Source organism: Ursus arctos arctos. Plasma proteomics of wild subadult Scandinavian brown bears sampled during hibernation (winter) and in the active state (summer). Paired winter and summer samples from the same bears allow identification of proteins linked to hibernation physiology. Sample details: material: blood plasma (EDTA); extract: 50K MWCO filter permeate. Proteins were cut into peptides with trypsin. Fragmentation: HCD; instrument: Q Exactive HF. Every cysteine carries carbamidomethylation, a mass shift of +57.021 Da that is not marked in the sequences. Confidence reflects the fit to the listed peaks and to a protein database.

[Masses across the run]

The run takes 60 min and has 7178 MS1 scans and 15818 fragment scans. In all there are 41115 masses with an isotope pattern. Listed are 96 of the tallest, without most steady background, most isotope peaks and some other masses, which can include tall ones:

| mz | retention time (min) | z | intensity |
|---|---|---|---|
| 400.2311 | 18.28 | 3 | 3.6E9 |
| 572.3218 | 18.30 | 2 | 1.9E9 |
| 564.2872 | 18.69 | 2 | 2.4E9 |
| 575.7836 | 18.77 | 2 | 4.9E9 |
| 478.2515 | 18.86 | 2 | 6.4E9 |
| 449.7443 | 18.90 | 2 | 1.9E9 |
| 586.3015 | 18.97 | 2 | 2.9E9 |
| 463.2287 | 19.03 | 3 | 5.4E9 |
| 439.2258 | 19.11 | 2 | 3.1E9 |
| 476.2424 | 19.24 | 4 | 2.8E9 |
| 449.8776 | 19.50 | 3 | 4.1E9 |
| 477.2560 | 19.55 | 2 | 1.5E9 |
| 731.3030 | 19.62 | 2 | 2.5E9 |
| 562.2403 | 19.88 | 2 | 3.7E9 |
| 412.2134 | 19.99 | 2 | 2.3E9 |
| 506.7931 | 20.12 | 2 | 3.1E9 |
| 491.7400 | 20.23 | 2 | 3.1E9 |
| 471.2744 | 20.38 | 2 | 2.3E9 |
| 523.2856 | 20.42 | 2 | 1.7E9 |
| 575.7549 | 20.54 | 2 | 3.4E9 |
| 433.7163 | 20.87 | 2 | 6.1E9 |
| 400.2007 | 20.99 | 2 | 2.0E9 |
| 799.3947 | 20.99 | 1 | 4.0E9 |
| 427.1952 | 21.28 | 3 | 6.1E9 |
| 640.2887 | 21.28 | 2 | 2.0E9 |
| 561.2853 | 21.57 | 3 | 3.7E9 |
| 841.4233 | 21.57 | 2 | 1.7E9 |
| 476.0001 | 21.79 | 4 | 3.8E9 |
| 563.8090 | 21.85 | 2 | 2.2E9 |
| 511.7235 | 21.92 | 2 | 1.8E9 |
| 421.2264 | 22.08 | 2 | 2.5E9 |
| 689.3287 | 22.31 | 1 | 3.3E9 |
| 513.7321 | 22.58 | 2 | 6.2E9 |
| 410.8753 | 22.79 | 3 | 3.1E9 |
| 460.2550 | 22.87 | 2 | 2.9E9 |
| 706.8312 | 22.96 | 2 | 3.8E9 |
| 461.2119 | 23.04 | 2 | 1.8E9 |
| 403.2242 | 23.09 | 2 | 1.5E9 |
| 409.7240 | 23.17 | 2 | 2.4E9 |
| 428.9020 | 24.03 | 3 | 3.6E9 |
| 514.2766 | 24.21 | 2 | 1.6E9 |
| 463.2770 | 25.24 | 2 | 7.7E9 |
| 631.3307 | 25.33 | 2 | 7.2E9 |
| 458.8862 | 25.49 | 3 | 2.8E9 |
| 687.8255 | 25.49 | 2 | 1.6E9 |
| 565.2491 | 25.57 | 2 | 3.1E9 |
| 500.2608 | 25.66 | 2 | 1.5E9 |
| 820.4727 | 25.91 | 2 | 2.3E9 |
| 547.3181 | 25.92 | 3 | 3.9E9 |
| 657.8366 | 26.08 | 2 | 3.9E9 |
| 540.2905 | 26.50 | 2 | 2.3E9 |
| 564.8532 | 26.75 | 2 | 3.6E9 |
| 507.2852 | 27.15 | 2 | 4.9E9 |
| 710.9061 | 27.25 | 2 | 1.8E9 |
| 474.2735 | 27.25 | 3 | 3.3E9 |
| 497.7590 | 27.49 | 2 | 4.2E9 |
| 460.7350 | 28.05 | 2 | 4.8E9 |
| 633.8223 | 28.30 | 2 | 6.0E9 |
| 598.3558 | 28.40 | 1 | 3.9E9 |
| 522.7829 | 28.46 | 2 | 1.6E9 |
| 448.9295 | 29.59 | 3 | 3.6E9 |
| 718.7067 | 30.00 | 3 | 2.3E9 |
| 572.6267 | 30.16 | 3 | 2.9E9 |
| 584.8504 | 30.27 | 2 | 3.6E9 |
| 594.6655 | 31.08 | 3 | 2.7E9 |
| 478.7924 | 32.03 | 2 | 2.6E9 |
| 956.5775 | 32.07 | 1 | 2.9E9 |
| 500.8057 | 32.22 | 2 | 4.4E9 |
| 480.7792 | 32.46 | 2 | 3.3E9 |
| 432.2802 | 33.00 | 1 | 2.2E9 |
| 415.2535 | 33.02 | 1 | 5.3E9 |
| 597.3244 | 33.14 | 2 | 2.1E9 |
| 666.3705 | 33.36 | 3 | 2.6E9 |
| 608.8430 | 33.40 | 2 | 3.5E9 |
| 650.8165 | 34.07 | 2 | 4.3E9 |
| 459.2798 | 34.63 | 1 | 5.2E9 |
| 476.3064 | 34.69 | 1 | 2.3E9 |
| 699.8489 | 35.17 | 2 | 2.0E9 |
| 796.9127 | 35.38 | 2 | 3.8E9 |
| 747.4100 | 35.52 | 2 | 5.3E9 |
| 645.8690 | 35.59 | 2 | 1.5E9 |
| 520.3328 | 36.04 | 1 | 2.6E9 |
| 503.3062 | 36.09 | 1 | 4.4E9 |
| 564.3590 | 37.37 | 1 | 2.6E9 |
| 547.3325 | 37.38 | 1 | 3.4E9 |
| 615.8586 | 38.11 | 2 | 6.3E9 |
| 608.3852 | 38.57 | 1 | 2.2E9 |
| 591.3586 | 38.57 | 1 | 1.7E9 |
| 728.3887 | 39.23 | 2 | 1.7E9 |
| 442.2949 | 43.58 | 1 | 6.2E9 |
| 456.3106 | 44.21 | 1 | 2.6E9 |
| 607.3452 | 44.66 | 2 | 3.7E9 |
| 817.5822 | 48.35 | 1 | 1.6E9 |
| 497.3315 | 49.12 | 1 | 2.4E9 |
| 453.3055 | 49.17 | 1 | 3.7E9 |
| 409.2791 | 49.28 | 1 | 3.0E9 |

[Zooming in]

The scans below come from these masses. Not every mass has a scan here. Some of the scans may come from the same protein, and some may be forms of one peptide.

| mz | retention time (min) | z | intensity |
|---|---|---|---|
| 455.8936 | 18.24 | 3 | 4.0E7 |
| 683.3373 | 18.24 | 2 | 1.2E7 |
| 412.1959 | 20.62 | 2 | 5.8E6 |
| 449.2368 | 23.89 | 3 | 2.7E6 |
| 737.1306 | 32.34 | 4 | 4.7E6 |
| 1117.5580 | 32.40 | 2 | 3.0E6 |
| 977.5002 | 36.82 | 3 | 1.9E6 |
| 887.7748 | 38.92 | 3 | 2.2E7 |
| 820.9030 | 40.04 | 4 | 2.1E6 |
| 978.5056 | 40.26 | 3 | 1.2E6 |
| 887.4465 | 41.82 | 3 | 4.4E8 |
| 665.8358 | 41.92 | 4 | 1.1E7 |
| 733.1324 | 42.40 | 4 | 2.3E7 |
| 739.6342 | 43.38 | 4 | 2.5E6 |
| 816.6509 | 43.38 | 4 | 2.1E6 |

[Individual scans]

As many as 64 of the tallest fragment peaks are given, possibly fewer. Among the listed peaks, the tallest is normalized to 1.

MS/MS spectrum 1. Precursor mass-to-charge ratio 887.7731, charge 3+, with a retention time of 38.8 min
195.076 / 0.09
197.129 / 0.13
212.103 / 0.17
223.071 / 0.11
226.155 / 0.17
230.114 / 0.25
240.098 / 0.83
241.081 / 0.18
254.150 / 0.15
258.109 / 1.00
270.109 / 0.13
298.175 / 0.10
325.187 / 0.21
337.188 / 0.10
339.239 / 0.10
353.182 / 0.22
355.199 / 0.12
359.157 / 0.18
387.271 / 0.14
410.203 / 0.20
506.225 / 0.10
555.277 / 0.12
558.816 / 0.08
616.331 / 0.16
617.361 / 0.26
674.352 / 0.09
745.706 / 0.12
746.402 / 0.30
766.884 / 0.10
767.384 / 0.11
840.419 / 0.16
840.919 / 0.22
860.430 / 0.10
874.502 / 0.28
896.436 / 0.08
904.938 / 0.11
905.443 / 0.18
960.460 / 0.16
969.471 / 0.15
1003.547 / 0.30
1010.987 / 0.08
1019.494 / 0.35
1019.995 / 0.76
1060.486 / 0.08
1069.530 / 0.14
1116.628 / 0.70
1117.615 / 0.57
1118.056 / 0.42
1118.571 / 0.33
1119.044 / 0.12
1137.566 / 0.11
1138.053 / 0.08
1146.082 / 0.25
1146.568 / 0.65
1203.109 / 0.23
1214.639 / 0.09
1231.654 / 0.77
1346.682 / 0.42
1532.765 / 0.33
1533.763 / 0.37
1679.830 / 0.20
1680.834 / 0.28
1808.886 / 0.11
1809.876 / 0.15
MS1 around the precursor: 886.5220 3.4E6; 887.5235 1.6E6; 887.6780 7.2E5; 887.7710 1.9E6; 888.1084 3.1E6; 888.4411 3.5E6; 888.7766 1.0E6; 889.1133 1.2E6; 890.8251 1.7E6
Assignments:
y3+ +VLR	387.271
y5+ +TE	617.361
y6+ +E	746.402
y7+ +K	874.502
y8+ +E	1003.547
y9+ +L	1116.628
y9++	558.816
y10+ +N[Deamidated]	1231.654
y10++	616.331
y11+ +D	1346.682
y12+ +W	1532.765
y12++	766.884
y13+ +F	1679.830
y13++	840.419
y14+ +E	1808.886
y14++	904.938
y16++ +TQ	1019.494
b2+ +EQ	258.109
y10-NH3+	1214.639
y14-NH3++	896.436
y15-NH3++	960.460
y16-NH3++	1010.987
b2-H2O+	240.098
b2-NH3+	241.081
b3-H2O+	353.182
b4-H2O+	410.203
a2+	230.114
internal-PV	197.129
internal-GPV	254.150
internal-PVT	298.175
internal-GPVT	355.199
internal-TQE	359.157
internal-TQEF	506.225
internal-PVTQE	555.277
y12++ iso1	767.384
y13++ iso1	840.919
y14++ iso1	905.443
y16++ iso1	1019.995
y12+ iso1	1533.763
y13+ iso1	1680.834
y14+ iso1	1809.876
Top candidate: EQIGPVTQEFWDN[Deamidated]LEKETEVLR (very strong, 99%)
Source protein: Apolipoprotein A-I (APOA1, A0A452S0P0, Ursus americanus)

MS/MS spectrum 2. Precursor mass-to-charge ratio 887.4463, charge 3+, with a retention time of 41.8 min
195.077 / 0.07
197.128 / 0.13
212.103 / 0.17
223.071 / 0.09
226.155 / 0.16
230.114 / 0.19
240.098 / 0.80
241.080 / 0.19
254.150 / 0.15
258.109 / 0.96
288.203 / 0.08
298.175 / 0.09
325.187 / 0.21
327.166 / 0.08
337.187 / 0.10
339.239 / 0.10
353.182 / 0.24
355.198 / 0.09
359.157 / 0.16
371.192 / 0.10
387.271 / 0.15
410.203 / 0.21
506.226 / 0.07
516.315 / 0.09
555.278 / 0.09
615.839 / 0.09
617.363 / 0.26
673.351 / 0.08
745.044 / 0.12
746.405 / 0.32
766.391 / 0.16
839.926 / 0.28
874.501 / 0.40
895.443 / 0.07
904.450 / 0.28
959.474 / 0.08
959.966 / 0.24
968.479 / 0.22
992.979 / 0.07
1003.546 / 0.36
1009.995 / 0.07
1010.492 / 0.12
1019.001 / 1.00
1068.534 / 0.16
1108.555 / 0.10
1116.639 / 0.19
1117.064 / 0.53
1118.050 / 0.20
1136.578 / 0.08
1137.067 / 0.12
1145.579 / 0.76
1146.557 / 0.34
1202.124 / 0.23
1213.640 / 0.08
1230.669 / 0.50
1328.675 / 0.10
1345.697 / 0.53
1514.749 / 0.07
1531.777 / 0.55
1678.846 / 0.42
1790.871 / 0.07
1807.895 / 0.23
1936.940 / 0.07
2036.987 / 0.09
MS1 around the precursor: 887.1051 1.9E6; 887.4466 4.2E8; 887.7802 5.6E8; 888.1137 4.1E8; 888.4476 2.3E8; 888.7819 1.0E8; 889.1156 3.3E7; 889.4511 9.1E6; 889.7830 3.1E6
Relative to scan 1, the neutral mass is about 0.98 Da lighter. Recurring here: scan 1's b2+, y3+, y5+, y6+, y7+ and y8+. Moved by the same mass, divided by the ion's charge: scan 1's y10+ to 1230.669, y10++ to 615.839, y11+ to 1345.697, y12+ to 1531.777, y12++ to 766.391.
Assignments:
y2+ +LR	288.203
y3+ +V	387.271
y4+ +E	516.315
y5+ +T	617.363
y6+ +E	746.405
y7+ +K	874.501
y8+ +E	1003.546
y10+ +NL	1230.669
y10++	615.839
y11+ +D	1345.697
y11++	673.351
y12+ +W	1531.777
y12++	766.391
y13+ +F	1678.846
y13++	839.926
y14+ +E	1807.895
y14++	904.450
y15++ +Q	968.479
y16+ +T	2036.987
y16++	1019.001
y17++ +V	1068.534
y18++ +P	1117.064
y19++ +G	1145.579
y20++ +I	1202.124
b2+ +EQ	258.109
b3+ +I	371.192
y10-NH3+	1213.640
y11-NH3+	1328.675
y12-NH3+	1514.749
y14-NH3+	1790.871
y14-H2O++	895.443
y15-H2O++	959.474
y15-NH3++	959.966
y16-H2O++	1009.995
y16-NH3++	1010.492
y18-NH3++	1108.555
y19-H2O++	1136.578
y19-NH3++	1137.067
b2-H2O+	240.098
b2-NH3+	241.080
b3-H2O+	353.182
b4-H2O+	410.203
a2+	230.114
internal-PV	197.128
internal-GPV	254.150
internal-PVT	298.175
internal-GPVT	355.198
internal-TQE	359.157
internal-TQEF	506.226
internal-PVTQE	555.278
Top candidate: EQIGPVTQEFWDNLEKETEVLR (very strong, 99%)
Source protein: Apolipoprotein A-I (APOA1, A0A452S0P0, Ursus americanus)

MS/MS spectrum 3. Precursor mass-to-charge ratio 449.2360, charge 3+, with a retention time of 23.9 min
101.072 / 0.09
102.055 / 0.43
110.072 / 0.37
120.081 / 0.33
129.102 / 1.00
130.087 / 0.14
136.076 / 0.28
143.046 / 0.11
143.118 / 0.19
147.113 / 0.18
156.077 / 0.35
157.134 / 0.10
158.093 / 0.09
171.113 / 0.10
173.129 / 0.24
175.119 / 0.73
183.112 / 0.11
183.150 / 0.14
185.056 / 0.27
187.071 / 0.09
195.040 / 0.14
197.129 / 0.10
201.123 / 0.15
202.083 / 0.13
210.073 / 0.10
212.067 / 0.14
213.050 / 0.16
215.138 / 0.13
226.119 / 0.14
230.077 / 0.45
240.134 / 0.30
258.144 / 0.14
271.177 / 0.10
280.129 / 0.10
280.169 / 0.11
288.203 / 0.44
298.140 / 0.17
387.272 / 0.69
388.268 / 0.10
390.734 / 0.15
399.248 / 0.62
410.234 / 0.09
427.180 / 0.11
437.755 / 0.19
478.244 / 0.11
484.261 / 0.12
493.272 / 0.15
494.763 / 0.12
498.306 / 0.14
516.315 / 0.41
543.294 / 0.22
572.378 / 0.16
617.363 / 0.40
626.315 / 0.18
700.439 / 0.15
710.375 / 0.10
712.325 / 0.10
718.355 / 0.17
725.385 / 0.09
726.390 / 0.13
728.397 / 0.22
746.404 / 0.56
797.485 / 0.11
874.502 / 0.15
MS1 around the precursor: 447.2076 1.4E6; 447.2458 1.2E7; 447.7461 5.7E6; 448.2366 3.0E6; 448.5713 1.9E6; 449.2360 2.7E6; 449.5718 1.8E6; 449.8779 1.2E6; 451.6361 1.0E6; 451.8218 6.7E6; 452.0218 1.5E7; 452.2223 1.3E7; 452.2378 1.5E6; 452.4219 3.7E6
Against scan 2, the neutral mass is about 1314.63 Da lighter. The peaks in common include that scan's y2+, y3+, y4+, y5+, y6+ and y7+.
Assignments:
y1+ +R	175.119
y2+ +L	288.203
y3+ +V	387.272
y4+ +E	516.315
y5+ +T	617.363
y6+ +E	746.404
y7+ +K	874.502
y7++	437.755
b2+ +DN	230.077
y1-NH3+	158.093
y2-NH3+	271.177
y4-H2O+	498.306
y6-H2O+	728.397
y8-H2O++	493.272
b2-H2O+	212.067
b2-NH3+	213.050
a2+	202.083
E immonium	102.055
Top candidate: DNLEKETEVLR (very strong, 99%)
Source protein: Apolipoprotein A-I (APOA1, A0A452S0P0, Ursus americanus)

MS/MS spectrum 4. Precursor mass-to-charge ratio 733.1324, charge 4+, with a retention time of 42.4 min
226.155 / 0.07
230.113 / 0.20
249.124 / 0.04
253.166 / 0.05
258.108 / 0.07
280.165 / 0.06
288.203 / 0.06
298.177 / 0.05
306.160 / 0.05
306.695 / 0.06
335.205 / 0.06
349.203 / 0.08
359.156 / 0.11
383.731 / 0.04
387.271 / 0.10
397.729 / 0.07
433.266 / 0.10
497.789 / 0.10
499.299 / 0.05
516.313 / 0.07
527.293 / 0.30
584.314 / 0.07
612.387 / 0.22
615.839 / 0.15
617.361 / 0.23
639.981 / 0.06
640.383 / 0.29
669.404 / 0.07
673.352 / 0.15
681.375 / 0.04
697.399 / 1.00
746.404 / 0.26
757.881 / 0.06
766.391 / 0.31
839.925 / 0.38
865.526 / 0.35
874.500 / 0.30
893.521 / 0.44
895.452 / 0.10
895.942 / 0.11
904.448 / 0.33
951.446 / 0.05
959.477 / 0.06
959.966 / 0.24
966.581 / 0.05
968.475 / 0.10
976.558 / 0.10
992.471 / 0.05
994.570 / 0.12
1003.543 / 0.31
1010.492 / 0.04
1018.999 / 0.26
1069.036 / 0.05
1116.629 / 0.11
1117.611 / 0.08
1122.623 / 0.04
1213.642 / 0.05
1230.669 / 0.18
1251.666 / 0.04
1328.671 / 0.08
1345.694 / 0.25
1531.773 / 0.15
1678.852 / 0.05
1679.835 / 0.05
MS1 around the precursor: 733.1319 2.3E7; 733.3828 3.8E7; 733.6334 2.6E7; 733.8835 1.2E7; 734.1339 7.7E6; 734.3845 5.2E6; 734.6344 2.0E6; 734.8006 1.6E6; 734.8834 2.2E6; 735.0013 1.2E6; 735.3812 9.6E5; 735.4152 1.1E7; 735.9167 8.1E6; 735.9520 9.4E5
Relative to scan 2, this peptide measures about 269.18 Da heavier. Shared peaks include that scan's y11++, y12+, y12++, y13+, y13++, y14++, y15++ and y16++. Moved by the same mass: that scan's b2+ to 527.293 (b4+ here), b3+ to 640.383 (b5+ here).
Assignments:
y2+ +LR	288.203
y3+ +V	387.271
y4+ +E	516.313
y5+ +T	617.361
y6+ +E	746.404
y7+ +K	874.500
y8+ +E	1003.543
y9+ +L	1116.629
y10+ +N	1230.669
y10++	615.839
y11+ +D	1345.694
y11++	673.352
y12+ +W	1531.773
y12++	766.391
y13+ +F	1678.852
y13++	839.925
y14++ +E	904.448
y15++ +Q	968.475
y16++ +T	1018.999
b4+	527.293
b5+ +I	640.383
b6+ +G	697.399
b6++	349.203
b7++ +P	397.729
b8+ +V	893.521
b9+ +T	994.570
b9++	497.789
b10+ +Q	1122.623
b11+ +E	1251.666
y10-NH3+	1213.642
y11-NH3+	1328.671
y12-NH3++	757.881
y14-NH3++	895.942
y15-H2O++	959.477
y15-NH3++	959.966
y16-NH3++	1010.492
b2-NH3+	253.166
b9-H2O+	976.558
a4+	499.299
a5+	612.387
a6+	669.404
a8+	865.526
internal-TQ	230.113
internal-EQ	258.108
internal-PVT-H2O	280.165
internal-PVT	298.177
internal-TQE	359.156
Top candidate: LREQIGPVTQEFWDNLEKETEVLR (very strong, 99%)
Source protein: Apolipoprotein A-I (APOA1, A0A452S0P0, Ursus americanus)

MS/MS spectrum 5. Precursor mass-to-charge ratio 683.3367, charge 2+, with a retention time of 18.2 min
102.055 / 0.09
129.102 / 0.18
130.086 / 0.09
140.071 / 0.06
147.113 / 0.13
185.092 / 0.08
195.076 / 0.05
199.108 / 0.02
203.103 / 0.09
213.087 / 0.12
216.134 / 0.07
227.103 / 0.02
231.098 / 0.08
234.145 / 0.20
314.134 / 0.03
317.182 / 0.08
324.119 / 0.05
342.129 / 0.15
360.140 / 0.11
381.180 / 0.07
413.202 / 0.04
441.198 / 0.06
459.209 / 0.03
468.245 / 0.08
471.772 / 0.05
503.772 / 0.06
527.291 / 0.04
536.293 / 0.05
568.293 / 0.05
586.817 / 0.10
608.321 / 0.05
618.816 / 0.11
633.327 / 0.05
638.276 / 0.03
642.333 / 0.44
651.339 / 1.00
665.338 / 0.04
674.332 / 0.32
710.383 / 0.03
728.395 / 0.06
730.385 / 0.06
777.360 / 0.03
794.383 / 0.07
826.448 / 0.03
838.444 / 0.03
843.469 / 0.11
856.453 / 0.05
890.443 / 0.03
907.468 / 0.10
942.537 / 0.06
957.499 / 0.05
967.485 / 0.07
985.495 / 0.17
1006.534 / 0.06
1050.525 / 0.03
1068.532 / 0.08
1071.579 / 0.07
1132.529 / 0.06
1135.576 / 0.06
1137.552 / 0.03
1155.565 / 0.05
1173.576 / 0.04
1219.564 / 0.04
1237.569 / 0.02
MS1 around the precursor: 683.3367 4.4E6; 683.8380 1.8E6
Assignments:
y1+ +K	147.113
y2+ +S	234.145
y3+ +M[Oxidation]	381.180
y5+ +QE	638.276
y6+ +R	794.383
y7+ +L	907.468
y8+ +V	1006.534
y8++	503.772
y9+ +E	1135.576
y9++	568.293
y10++ +T	618.816
b2+ +ET	231.098
b3+ +E	360.140
b4+ +V	459.209
b6+ +LR	728.395
b7+ +Q	856.453
b8+ +E	985.495
b9+ +M[Oxidation]	1132.529
b10+ +S	1219.564
y1-H2O+	129.102
y1-NH3+	130.086
y2-H2O+	216.134
y3-CH4SO+	317.182
y6-CH4SO+	730.385
y6-NH3+	777.360
y7-CH4SO+	843.469
y7-NH3+	890.443
y8-CH4SO+	942.537
y8-CH4SO++	471.772
y9-CH4SO+	1071.579
y9-CH4SO++	536.293
y10-CH4SO++	586.817
b2-H2O+	213.087
b3-H2O+	342.129
b4-H2O+	441.198
b6-H2O+	710.383
b7-H2O+	838.444
b8-H2O+	967.485
b9-CH4SO+	1068.532
b10-CH4SO+	1155.565
a1+	102.055
a2+	203.103
a8+	957.499
parent-CH4SO++	651.339
parent-H2O++	674.332
internal-LRQE	527.291
Top candidate: ETEVLRQEM[Oxidation]SK (very strong, 99%)
Source protein: Apolipoprotein A-I (APOA1, A0A452S0P0, Ursus americanus)

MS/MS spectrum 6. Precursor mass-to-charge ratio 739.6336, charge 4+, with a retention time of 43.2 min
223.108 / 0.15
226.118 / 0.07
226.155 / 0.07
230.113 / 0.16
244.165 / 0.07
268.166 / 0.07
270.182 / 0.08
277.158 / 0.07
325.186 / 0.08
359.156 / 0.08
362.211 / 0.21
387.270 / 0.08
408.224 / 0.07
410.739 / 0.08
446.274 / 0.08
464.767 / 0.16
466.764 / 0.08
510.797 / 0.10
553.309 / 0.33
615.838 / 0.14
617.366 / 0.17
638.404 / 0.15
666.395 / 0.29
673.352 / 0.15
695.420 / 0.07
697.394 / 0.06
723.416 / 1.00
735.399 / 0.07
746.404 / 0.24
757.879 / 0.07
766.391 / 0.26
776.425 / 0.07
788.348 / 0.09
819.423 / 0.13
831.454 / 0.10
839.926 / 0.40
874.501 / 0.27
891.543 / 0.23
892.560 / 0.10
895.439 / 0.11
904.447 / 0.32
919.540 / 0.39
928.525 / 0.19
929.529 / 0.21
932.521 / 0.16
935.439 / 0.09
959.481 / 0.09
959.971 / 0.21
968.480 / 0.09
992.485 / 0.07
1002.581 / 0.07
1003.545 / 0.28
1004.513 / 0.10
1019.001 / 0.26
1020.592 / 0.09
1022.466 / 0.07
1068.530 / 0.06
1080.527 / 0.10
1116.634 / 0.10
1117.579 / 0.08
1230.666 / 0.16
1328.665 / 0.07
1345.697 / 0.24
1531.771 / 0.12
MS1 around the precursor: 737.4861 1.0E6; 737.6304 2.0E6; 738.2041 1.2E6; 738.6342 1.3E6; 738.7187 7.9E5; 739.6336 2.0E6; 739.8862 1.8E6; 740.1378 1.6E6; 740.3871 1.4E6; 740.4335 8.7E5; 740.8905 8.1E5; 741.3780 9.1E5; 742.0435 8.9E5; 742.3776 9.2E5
Compared with scan 4, this peptide measures about 26.00 Da heavier. Shared peaks include that scan's y11+, y11++, y12+, y12++, y13++, y14++, y15++ and y16++. Shifted by that mass, divided by the ion's charge: that scan's b4+ to 553.309, b5+ to 666.395, b6+ to 723.416, b6++ to 362.211, b7++ to 410.739.
Assignments:
y3+ +VLR	387.270
y5+ +TE	617.366
y6+ +E	746.404
y7+ +K	874.501
y8+ +E	1003.545
y9+ +L	1116.634
y10+ +N	1230.666
y10++	615.838
y11+ +D	1345.697
y11++	673.352
y12+ +W	1531.771
y12++	766.391
y13++ +F	839.926
y14++ +E	904.447
y15++ +Q	968.480
y16++ +T	1019.001
y17++ +V	1068.530
b4+	553.309
b4++	277.158
b5+ +I	666.395
b6+ +G	723.416
b6++	362.211
b7++ +P	410.739
b8+ +V	919.540
b9+ +T	1020.592
b9++	510.797
y11-NH3+	1328.665
y12-NH3++	757.879
y14-H2O++	895.439
y15-H2O++	959.481
y15-NH3++	959.971
b3-NH3+	408.224
b5-NH3++	325.186
b9-H2O+	1002.581
a6+	695.420
a8+	891.543
internal-TQ	230.113
internal-IGP	268.166
internal-TQE	359.156
Top candidate: [Delta:H(2)C(2)]-LREQIGPVTQEFWDNLEKETEVLR (moderate, 80%)
Source protein: Apolipoprotein A-I (APOA1, A0A452S0P0, Ursus americanus), if the peptide is right

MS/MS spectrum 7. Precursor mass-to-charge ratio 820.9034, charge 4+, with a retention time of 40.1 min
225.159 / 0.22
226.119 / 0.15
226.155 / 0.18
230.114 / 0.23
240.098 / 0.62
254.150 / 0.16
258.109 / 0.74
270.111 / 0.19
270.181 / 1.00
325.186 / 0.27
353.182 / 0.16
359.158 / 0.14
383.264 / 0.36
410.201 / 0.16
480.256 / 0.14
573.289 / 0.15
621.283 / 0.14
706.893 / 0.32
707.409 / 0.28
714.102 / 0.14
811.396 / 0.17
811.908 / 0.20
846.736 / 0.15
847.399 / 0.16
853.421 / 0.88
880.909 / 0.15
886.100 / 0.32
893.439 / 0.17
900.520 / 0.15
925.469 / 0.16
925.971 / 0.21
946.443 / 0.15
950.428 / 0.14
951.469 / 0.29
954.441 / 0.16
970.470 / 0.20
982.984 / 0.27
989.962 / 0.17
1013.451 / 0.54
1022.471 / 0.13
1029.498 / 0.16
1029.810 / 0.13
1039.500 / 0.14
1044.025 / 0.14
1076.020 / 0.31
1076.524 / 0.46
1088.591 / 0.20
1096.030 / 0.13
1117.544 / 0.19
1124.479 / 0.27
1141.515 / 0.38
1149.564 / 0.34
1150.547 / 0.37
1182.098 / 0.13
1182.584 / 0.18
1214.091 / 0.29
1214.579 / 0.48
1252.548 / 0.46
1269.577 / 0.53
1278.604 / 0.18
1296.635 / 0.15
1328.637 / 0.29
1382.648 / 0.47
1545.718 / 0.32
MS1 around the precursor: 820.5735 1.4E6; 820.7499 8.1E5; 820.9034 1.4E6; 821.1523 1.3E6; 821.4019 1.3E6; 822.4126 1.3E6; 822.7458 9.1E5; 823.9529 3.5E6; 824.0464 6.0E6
Assignments:
y13++	811.908
y15++ +NL	925.469
y16++ +D	982.984
y17++ +W	1076.020
y18++ +F	1149.564
y19++ +E	1214.091
y21++ +TQ	1328.637
y21+++	886.100
y23+++ +PV	951.469
y24+++ +G	970.470
b2+ +EQ	258.109
b17++	1022.471
y17-CH4SO++	1044.025
y20-NH3++	1269.577
y21-CH4SO++	1296.635
b2-H2O+	240.098
b3-H2O+	353.182
b4-H2O+	410.201
a2+	230.114
internal-GPV	254.150
internal-TQE	359.158
y15++ iso1	925.971
y17++ iso1	1076.524
Top candidate: EQIGPVTQEFWDNLEKETEVLRQEM[Oxidation]SK via the M+1 peak (strong, 90%)
Source protein: Apolipoprotein A-I (APOA1, A0A452S0P0, Ursus americanus)

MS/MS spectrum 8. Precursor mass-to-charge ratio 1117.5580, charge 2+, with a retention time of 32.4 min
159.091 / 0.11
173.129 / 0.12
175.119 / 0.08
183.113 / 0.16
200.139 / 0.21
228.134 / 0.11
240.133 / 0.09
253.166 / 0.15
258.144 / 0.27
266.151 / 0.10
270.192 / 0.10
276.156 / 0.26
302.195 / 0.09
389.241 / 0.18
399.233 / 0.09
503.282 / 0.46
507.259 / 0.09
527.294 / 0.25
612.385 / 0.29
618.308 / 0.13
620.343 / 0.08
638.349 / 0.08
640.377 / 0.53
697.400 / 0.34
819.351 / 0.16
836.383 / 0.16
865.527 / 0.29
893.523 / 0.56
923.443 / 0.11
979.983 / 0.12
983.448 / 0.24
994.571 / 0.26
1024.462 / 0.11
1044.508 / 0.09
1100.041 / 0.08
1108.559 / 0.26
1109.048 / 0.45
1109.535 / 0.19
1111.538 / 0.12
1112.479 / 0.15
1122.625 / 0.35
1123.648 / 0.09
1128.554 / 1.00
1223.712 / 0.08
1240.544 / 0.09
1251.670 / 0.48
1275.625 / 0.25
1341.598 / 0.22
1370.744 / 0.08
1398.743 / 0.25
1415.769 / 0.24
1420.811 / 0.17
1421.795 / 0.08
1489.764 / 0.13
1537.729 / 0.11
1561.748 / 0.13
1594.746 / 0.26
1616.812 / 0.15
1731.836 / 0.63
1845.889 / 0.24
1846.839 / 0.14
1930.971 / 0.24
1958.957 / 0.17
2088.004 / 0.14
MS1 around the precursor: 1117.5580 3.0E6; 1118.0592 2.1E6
Against scan 4, this peptide measures about 695.40 Da lighter. The peaks in common include that scan's b4+, b5+, b6+, b8+, b9+, b10+ and b11+. Shifted by that mass: scan 4's y12+ to 836.383 (y6+ here), y13+ to 983.448 (y7+ here).
Assignments:
y2+ +EK	276.156
y3+ +L	389.241
y4+ +N	503.282
y5+ +D	618.308
y6+ +W[Dioxidation]	836.383
y7+ +F	983.448
y8+ +E	1112.479
y9+ +Q	1240.544
y10+ +T	1341.598
y12+ +PV	1537.729
y13+ +G	1594.746
b2+ +LR	270.192
b3+ +E	399.233
b4+ +Q	527.294
b5+ +I	640.377
b6+ +G	697.400
b8+ +PV	893.523
b9+ +T	994.571
b10+ +Q	1122.625
b11+ +E	1251.670
b12+ +F	1398.743
b13+ +W[Dioxidation]	1616.812
b14+ +D	1731.836
b15+ +N	1845.889
b15++	923.443
b16+ +L	1958.957
b16++	979.983
b17+ +E	2088.004
b17++	1044.508
y2-H2O+	258.144
y6-NH3+	819.351
b2-NH3+	253.166
a5+	612.385
a8+	865.527
a12+	1370.744
a16+	1930.971
parent-H2O++	1108.559
parent-NH3++	1109.048
internal-NL-CO	200.139
internal-NL	228.134
W immonium	159.091
Top candidate: LREQIGPVTQEFW[Dioxidation]DNLEK (strong, 90%)
Source protein: Apolipoprotein A-I (APOA1, A0A452S0P0, Ursus americanus)

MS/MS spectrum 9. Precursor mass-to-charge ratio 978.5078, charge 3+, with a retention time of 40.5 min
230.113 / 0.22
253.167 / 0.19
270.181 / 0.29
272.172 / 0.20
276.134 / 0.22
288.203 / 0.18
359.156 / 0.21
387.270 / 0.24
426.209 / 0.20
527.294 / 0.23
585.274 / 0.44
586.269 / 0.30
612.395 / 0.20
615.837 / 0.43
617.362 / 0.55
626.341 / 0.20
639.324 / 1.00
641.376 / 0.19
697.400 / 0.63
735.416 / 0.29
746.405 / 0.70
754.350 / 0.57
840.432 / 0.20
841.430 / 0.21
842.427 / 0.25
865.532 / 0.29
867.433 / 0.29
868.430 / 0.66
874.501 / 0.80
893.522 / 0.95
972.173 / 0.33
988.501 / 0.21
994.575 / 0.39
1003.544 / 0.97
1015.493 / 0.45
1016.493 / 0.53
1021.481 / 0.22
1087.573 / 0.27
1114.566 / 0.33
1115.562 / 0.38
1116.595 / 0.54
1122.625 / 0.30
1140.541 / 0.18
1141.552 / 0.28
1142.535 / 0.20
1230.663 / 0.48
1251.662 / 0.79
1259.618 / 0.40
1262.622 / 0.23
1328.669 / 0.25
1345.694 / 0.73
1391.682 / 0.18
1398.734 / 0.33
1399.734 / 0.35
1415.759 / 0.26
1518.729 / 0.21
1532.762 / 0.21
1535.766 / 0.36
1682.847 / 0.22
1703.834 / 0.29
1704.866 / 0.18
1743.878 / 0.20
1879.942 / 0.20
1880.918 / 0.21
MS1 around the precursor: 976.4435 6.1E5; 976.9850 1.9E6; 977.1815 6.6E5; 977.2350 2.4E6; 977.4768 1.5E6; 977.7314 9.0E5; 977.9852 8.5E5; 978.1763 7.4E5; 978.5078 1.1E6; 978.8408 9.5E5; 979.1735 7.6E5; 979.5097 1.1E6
Against scan 4, the neutral mass is about 4.00 Da heavier. Shared peaks include that scan's y3+, y5+, y6+, y7+, y8+, y10+, y10++ and y11+. Shifted by that mass: that scan's y12+ to 1535.766, y13+ to 1682.847.
Assignments:
y2+ +LR	288.203
y3+ +V	387.270
y5+ +TE	617.362
y6+ +E	746.405
y7+ +K	874.501
y8+ +E	1003.544
y10+ +NL	1230.663
y10++	615.837
y11+ +D	1345.694
y12+ +W[Trp->Kynurenin]	1535.766
y13+ +F	1682.847
b4+	527.294
b6+ +IG	697.400
b8+ +PV	893.522
b9+ +T	994.575
b10+ +Q	1122.625
b11+ +E	1251.662
b11++	626.341
b12+ +F	1398.734
b14+ +W[Trp->Kynurenin]D	1703.834
y11-NH3+	1328.669
y12-NH3+	1518.729
y21-NH3++	1259.618
b2-NH3+	253.167
internal-TQ	230.113
internal-TQE	359.156
b12+ iso1	1399.734
Top candidate: LREQIGPVTQEFW[Trp->Kynurenin]DNLEKETEVLR (strong, 90%)
Source protein: Apolipoprotein A-I (APOA1, A0A452S0P0, Ursus americanus)

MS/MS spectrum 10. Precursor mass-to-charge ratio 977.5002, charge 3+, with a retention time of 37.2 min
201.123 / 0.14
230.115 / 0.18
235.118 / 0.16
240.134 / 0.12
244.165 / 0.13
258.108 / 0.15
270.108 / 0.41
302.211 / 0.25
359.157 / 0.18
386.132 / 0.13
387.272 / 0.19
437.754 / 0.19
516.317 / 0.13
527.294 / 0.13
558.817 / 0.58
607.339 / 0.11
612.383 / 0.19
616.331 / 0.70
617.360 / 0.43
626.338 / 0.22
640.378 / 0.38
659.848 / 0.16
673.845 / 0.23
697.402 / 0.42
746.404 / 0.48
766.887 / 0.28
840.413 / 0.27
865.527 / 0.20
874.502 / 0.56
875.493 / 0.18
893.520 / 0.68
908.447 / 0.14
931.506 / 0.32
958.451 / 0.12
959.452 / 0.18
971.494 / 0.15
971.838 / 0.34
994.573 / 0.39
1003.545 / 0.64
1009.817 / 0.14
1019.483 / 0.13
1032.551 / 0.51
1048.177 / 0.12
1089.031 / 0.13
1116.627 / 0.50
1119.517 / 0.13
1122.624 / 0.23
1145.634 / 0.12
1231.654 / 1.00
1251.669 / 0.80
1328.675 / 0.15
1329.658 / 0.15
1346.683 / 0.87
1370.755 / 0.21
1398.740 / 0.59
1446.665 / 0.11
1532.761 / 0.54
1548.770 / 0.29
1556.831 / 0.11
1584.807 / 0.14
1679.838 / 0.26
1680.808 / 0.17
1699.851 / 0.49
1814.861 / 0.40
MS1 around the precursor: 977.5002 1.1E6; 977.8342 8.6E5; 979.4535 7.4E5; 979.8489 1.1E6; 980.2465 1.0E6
Against scan 4, this peptide measures about 0.98 Da heavier. Shared peaks include scan 4's b11+, y3+, y4+, y5+, y6+, y7+, y8+ and y9+. Moved by the same mass, divided by the ion's charge: scan 4's y10+ to 1231.654, y10++ to 616.331, y11+ to 1346.683, y11++ to 673.845, y12+ to 1532.761.
Assignments:
y3+ +VLR	387.272
y4+ +E	516.317
y5+ +T	617.360
y6+ +E	746.404
y7+ +K	874.502
y7++	437.754
y8+ +E	1003.545
y9+ +L	1116.627
y9++	558.817
y10+ +N[Deamidated]	1231.654
y10++	616.331
y11+ +D	1346.683
y11++	673.845
y12+ +W	1532.761
y12++	766.887
y13+ +F	1679.838
y13++	840.413
y16++ +TQE	1019.483
b4+	527.294
b5+ +I	640.378
b6+ +G	697.402
b8+ +PV	893.520
b9+ +T	994.573
b10+ +Q	1122.624
b11+ +E	1251.669
b11++	626.338
b12+ +F	1398.740
b13+ +W	1584.807
b14+ +D	1699.851
b15+ +N[Deamidated]	1814.861
y11-H2O+	1328.675
y11-NH3+	1329.658
a5+	612.383
a8+	865.527
a13+	1556.831
parent-H2O+++	971.494
parent-NH3+++	971.838
internal-VT	201.123
internal-TQ	230.115
internal-EQ	258.108
internal-TQE	359.157
Top candidate: LREQIGPVTQEFWDN[Deamidated]LEKETEVLR (very strong, 99%)
Source protein: Apolipoprotein A-I (APOA1, A0A452S0P0, Ursus americanus)

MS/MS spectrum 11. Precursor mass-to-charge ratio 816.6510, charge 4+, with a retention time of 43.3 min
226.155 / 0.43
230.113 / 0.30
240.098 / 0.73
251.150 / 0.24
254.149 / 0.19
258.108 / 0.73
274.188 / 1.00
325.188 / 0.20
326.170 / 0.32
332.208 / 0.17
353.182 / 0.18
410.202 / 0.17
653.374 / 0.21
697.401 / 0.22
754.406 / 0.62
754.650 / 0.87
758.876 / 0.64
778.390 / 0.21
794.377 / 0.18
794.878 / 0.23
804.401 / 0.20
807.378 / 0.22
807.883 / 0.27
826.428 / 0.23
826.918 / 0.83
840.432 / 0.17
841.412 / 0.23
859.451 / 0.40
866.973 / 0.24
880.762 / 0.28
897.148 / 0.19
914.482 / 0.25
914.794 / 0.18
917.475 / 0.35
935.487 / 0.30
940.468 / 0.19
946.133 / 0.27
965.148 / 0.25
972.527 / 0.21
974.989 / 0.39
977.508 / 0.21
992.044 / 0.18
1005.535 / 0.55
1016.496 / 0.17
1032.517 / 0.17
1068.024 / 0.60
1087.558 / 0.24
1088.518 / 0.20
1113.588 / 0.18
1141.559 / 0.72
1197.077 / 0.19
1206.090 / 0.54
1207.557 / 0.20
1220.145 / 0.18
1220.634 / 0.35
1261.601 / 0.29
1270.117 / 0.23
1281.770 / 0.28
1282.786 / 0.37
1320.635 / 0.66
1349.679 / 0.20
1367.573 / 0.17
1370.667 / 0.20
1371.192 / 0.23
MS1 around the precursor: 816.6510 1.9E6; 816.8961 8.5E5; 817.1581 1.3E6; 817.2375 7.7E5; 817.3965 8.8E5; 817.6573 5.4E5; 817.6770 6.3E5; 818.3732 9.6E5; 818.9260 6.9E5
Compared with scan 2, the neutral mass is about 603.26 Da heavier. Shared peaks include that scan's b2+. Moved by the same mass, divided by the ion's charge: scan 2's y5+ to 1220.634 (y10+ here), y6+ to 1349.679 (y11+ here), y10++ to 917.475 (y15++ here), y11++ to 974.989 (y16++ here), y12++ to 1068.024 (y17++ here).
Assignments:
y6+	778.390
y10+	1220.634
y11+ +E	1349.679
y15++	917.475
y16++ +D	974.989
y17++ +W	1068.024
y18++ +F	1141.559
y19++ +E	1206.090
y19+++	804.401
y20++ +Q	1270.117
y21++ +T	1320.635
y21+++	880.762
y23+++ +PV	946.133
y24+++ +G	965.148
b2+ +EQ	258.108
y8-H2O+	972.527
y19-H2O++	1197.077
y20-NH3++	1261.601
b2-H2O+	240.098
b3-H2O+	353.182
b4-H2O+	410.202
a2+	230.113
internal-GPV	254.149
Top candidate: EQIGPVTQEFWDNLEKETEVLRQEMSK (very strong, 99%)
Source protein: Apolipoprotein A-I (APOA1, A0A452S0P0, Ursus americanus)

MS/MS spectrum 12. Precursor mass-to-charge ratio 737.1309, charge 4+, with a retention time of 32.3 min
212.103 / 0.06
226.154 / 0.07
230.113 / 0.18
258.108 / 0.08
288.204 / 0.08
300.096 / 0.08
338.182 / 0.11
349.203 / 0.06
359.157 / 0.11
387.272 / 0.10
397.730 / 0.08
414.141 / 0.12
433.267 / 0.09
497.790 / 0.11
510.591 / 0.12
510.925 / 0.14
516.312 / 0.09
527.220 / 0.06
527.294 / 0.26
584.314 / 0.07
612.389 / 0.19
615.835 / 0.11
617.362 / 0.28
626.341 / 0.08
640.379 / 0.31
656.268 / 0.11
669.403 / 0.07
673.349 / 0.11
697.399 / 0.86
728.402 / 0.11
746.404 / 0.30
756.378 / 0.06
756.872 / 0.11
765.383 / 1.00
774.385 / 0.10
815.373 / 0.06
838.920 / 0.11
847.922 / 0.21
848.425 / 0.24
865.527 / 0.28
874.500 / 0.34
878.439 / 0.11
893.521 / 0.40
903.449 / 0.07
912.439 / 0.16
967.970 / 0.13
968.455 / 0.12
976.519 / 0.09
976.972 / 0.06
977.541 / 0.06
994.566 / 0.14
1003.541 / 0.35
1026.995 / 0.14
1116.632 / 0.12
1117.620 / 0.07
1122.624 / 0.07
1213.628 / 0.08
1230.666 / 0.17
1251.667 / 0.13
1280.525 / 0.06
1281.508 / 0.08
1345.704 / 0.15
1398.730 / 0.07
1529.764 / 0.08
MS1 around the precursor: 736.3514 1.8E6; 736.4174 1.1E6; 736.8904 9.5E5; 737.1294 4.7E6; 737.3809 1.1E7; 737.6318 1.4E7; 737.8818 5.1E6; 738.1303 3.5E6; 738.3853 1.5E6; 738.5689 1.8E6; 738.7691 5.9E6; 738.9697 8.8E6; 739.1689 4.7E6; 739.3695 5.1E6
Against scan 4, the neutral mass is about 15.99 Da heavier. Shared peaks include scan 4's y6+, y7+, y8+, y9+, y10+, y10++, y11+ and y11++. Moved by the same mass, divided by the ion's charge: scan 4's y12++ to 774.385, y13++ to 847.922, y14++ to 912.439, y16++ to 1026.995.
Assignments:
y2+ +LR	288.204
y3+ +V	387.272
y4+ +E	516.312
y5+ +T	617.362
y6+ +E	746.404
y7+ +K	874.500
y8+ +E	1003.541
y9+ +L	1116.632
y10+ +N	1230.666
y10++	615.835
y11+ +D	1345.704
y11++	673.349
y12++ +W[Oxidation]	774.385
y13++ +F	847.922
y14++ +E	912.439
y16++ +TQ	1026.995
b4+	527.294
b5+ +I	640.379
b6+ +G	697.399
b6++	349.203
b7++ +P	397.730
b8+ +V	893.521
b9+ +T	994.566
b9++	497.790
b10+ +Q	1122.624
b11+ +E	1251.667
b11++	626.341
b12+ +F	1398.730
y6-H2O+	728.402
y10-NH3+	1213.628
y12-H2O+	1529.764
y12-H2O++	765.383
y13-H2O++	838.920
y14-H2O++	903.449
y15-NH3++	967.970
b9-NH3+	977.541
a6+	669.403
a8+	865.527
internal-TQ-H2O	212.103
internal-TQ	230.113
internal-EQ	258.108
internal-TQE	359.157
y13++ iso1	848.425
Top candidate: LREQIGPVTQEFW[Oxidation]DNLEKETEVLR (strong, 90%)
Source protein: Apolipoprotein A-I (APOA1, A0A452S0P0, Ursus americanus)

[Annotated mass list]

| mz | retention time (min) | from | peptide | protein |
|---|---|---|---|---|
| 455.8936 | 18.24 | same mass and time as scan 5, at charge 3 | ETEVLRQEM[Oxidation]SK | APOA1 |
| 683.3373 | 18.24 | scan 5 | ETEVLRQEM[Oxidation]SK | APOA1 |
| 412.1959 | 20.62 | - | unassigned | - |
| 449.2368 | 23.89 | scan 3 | DNLEKETEVLR | APOA1 |
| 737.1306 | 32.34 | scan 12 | LREQIGPVTQEFW[Oxidation]DNLEKETEVLR | APOA1 |
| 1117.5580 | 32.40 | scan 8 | LREQIGPVTQEFW[Dioxidation]DNLEK | APOA1 |
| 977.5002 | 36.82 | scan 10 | LREQIGPVTQEFWDN[Deamidated]LEKETEVLR | APOA1 |
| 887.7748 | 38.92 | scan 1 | EQIGPVTQEFWDN[Deamidated]LEKETEVLR | APOA1 |
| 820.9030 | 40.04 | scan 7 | EQIGPVTQEFWDNLEKETEVLRQEM[Oxidation]SK via the M+1 peak | APOA1 |
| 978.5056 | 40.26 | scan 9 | LREQIGPVTQEFW[Trp->Kynurenin]DNLEKETEVLR | APOA1 |
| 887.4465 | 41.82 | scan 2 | EQIGPVTQEFWDNLEKETEVLR | APOA1 |
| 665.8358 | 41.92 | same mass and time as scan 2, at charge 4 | EQIGPVTQEFWDNLEKETEVLR | APOA1 |
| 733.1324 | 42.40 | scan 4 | LREQIGPVTQEFWDNLEKETEVLR | APOA1 |
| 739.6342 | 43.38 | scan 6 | [Delta:H(2)C(2)]-LREQIGPVTQEFWDNLEKETEVLR (uncertain) | APOA1, if the peptide is right |
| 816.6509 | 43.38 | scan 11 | EQIGPVTQEFWDNLEKETEVLRQEMSK | APOA1 |

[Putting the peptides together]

- Scans 1, 2, 3, 4, 5, 7, 8, 9, 10, 11 and 12: 6 peptides of Apolipoprotein A-I (APOA1, A0A452S0P0, Ursus americanus). These scans cover residues 83-111 of its 266 residues. Scan 6 may belong here too.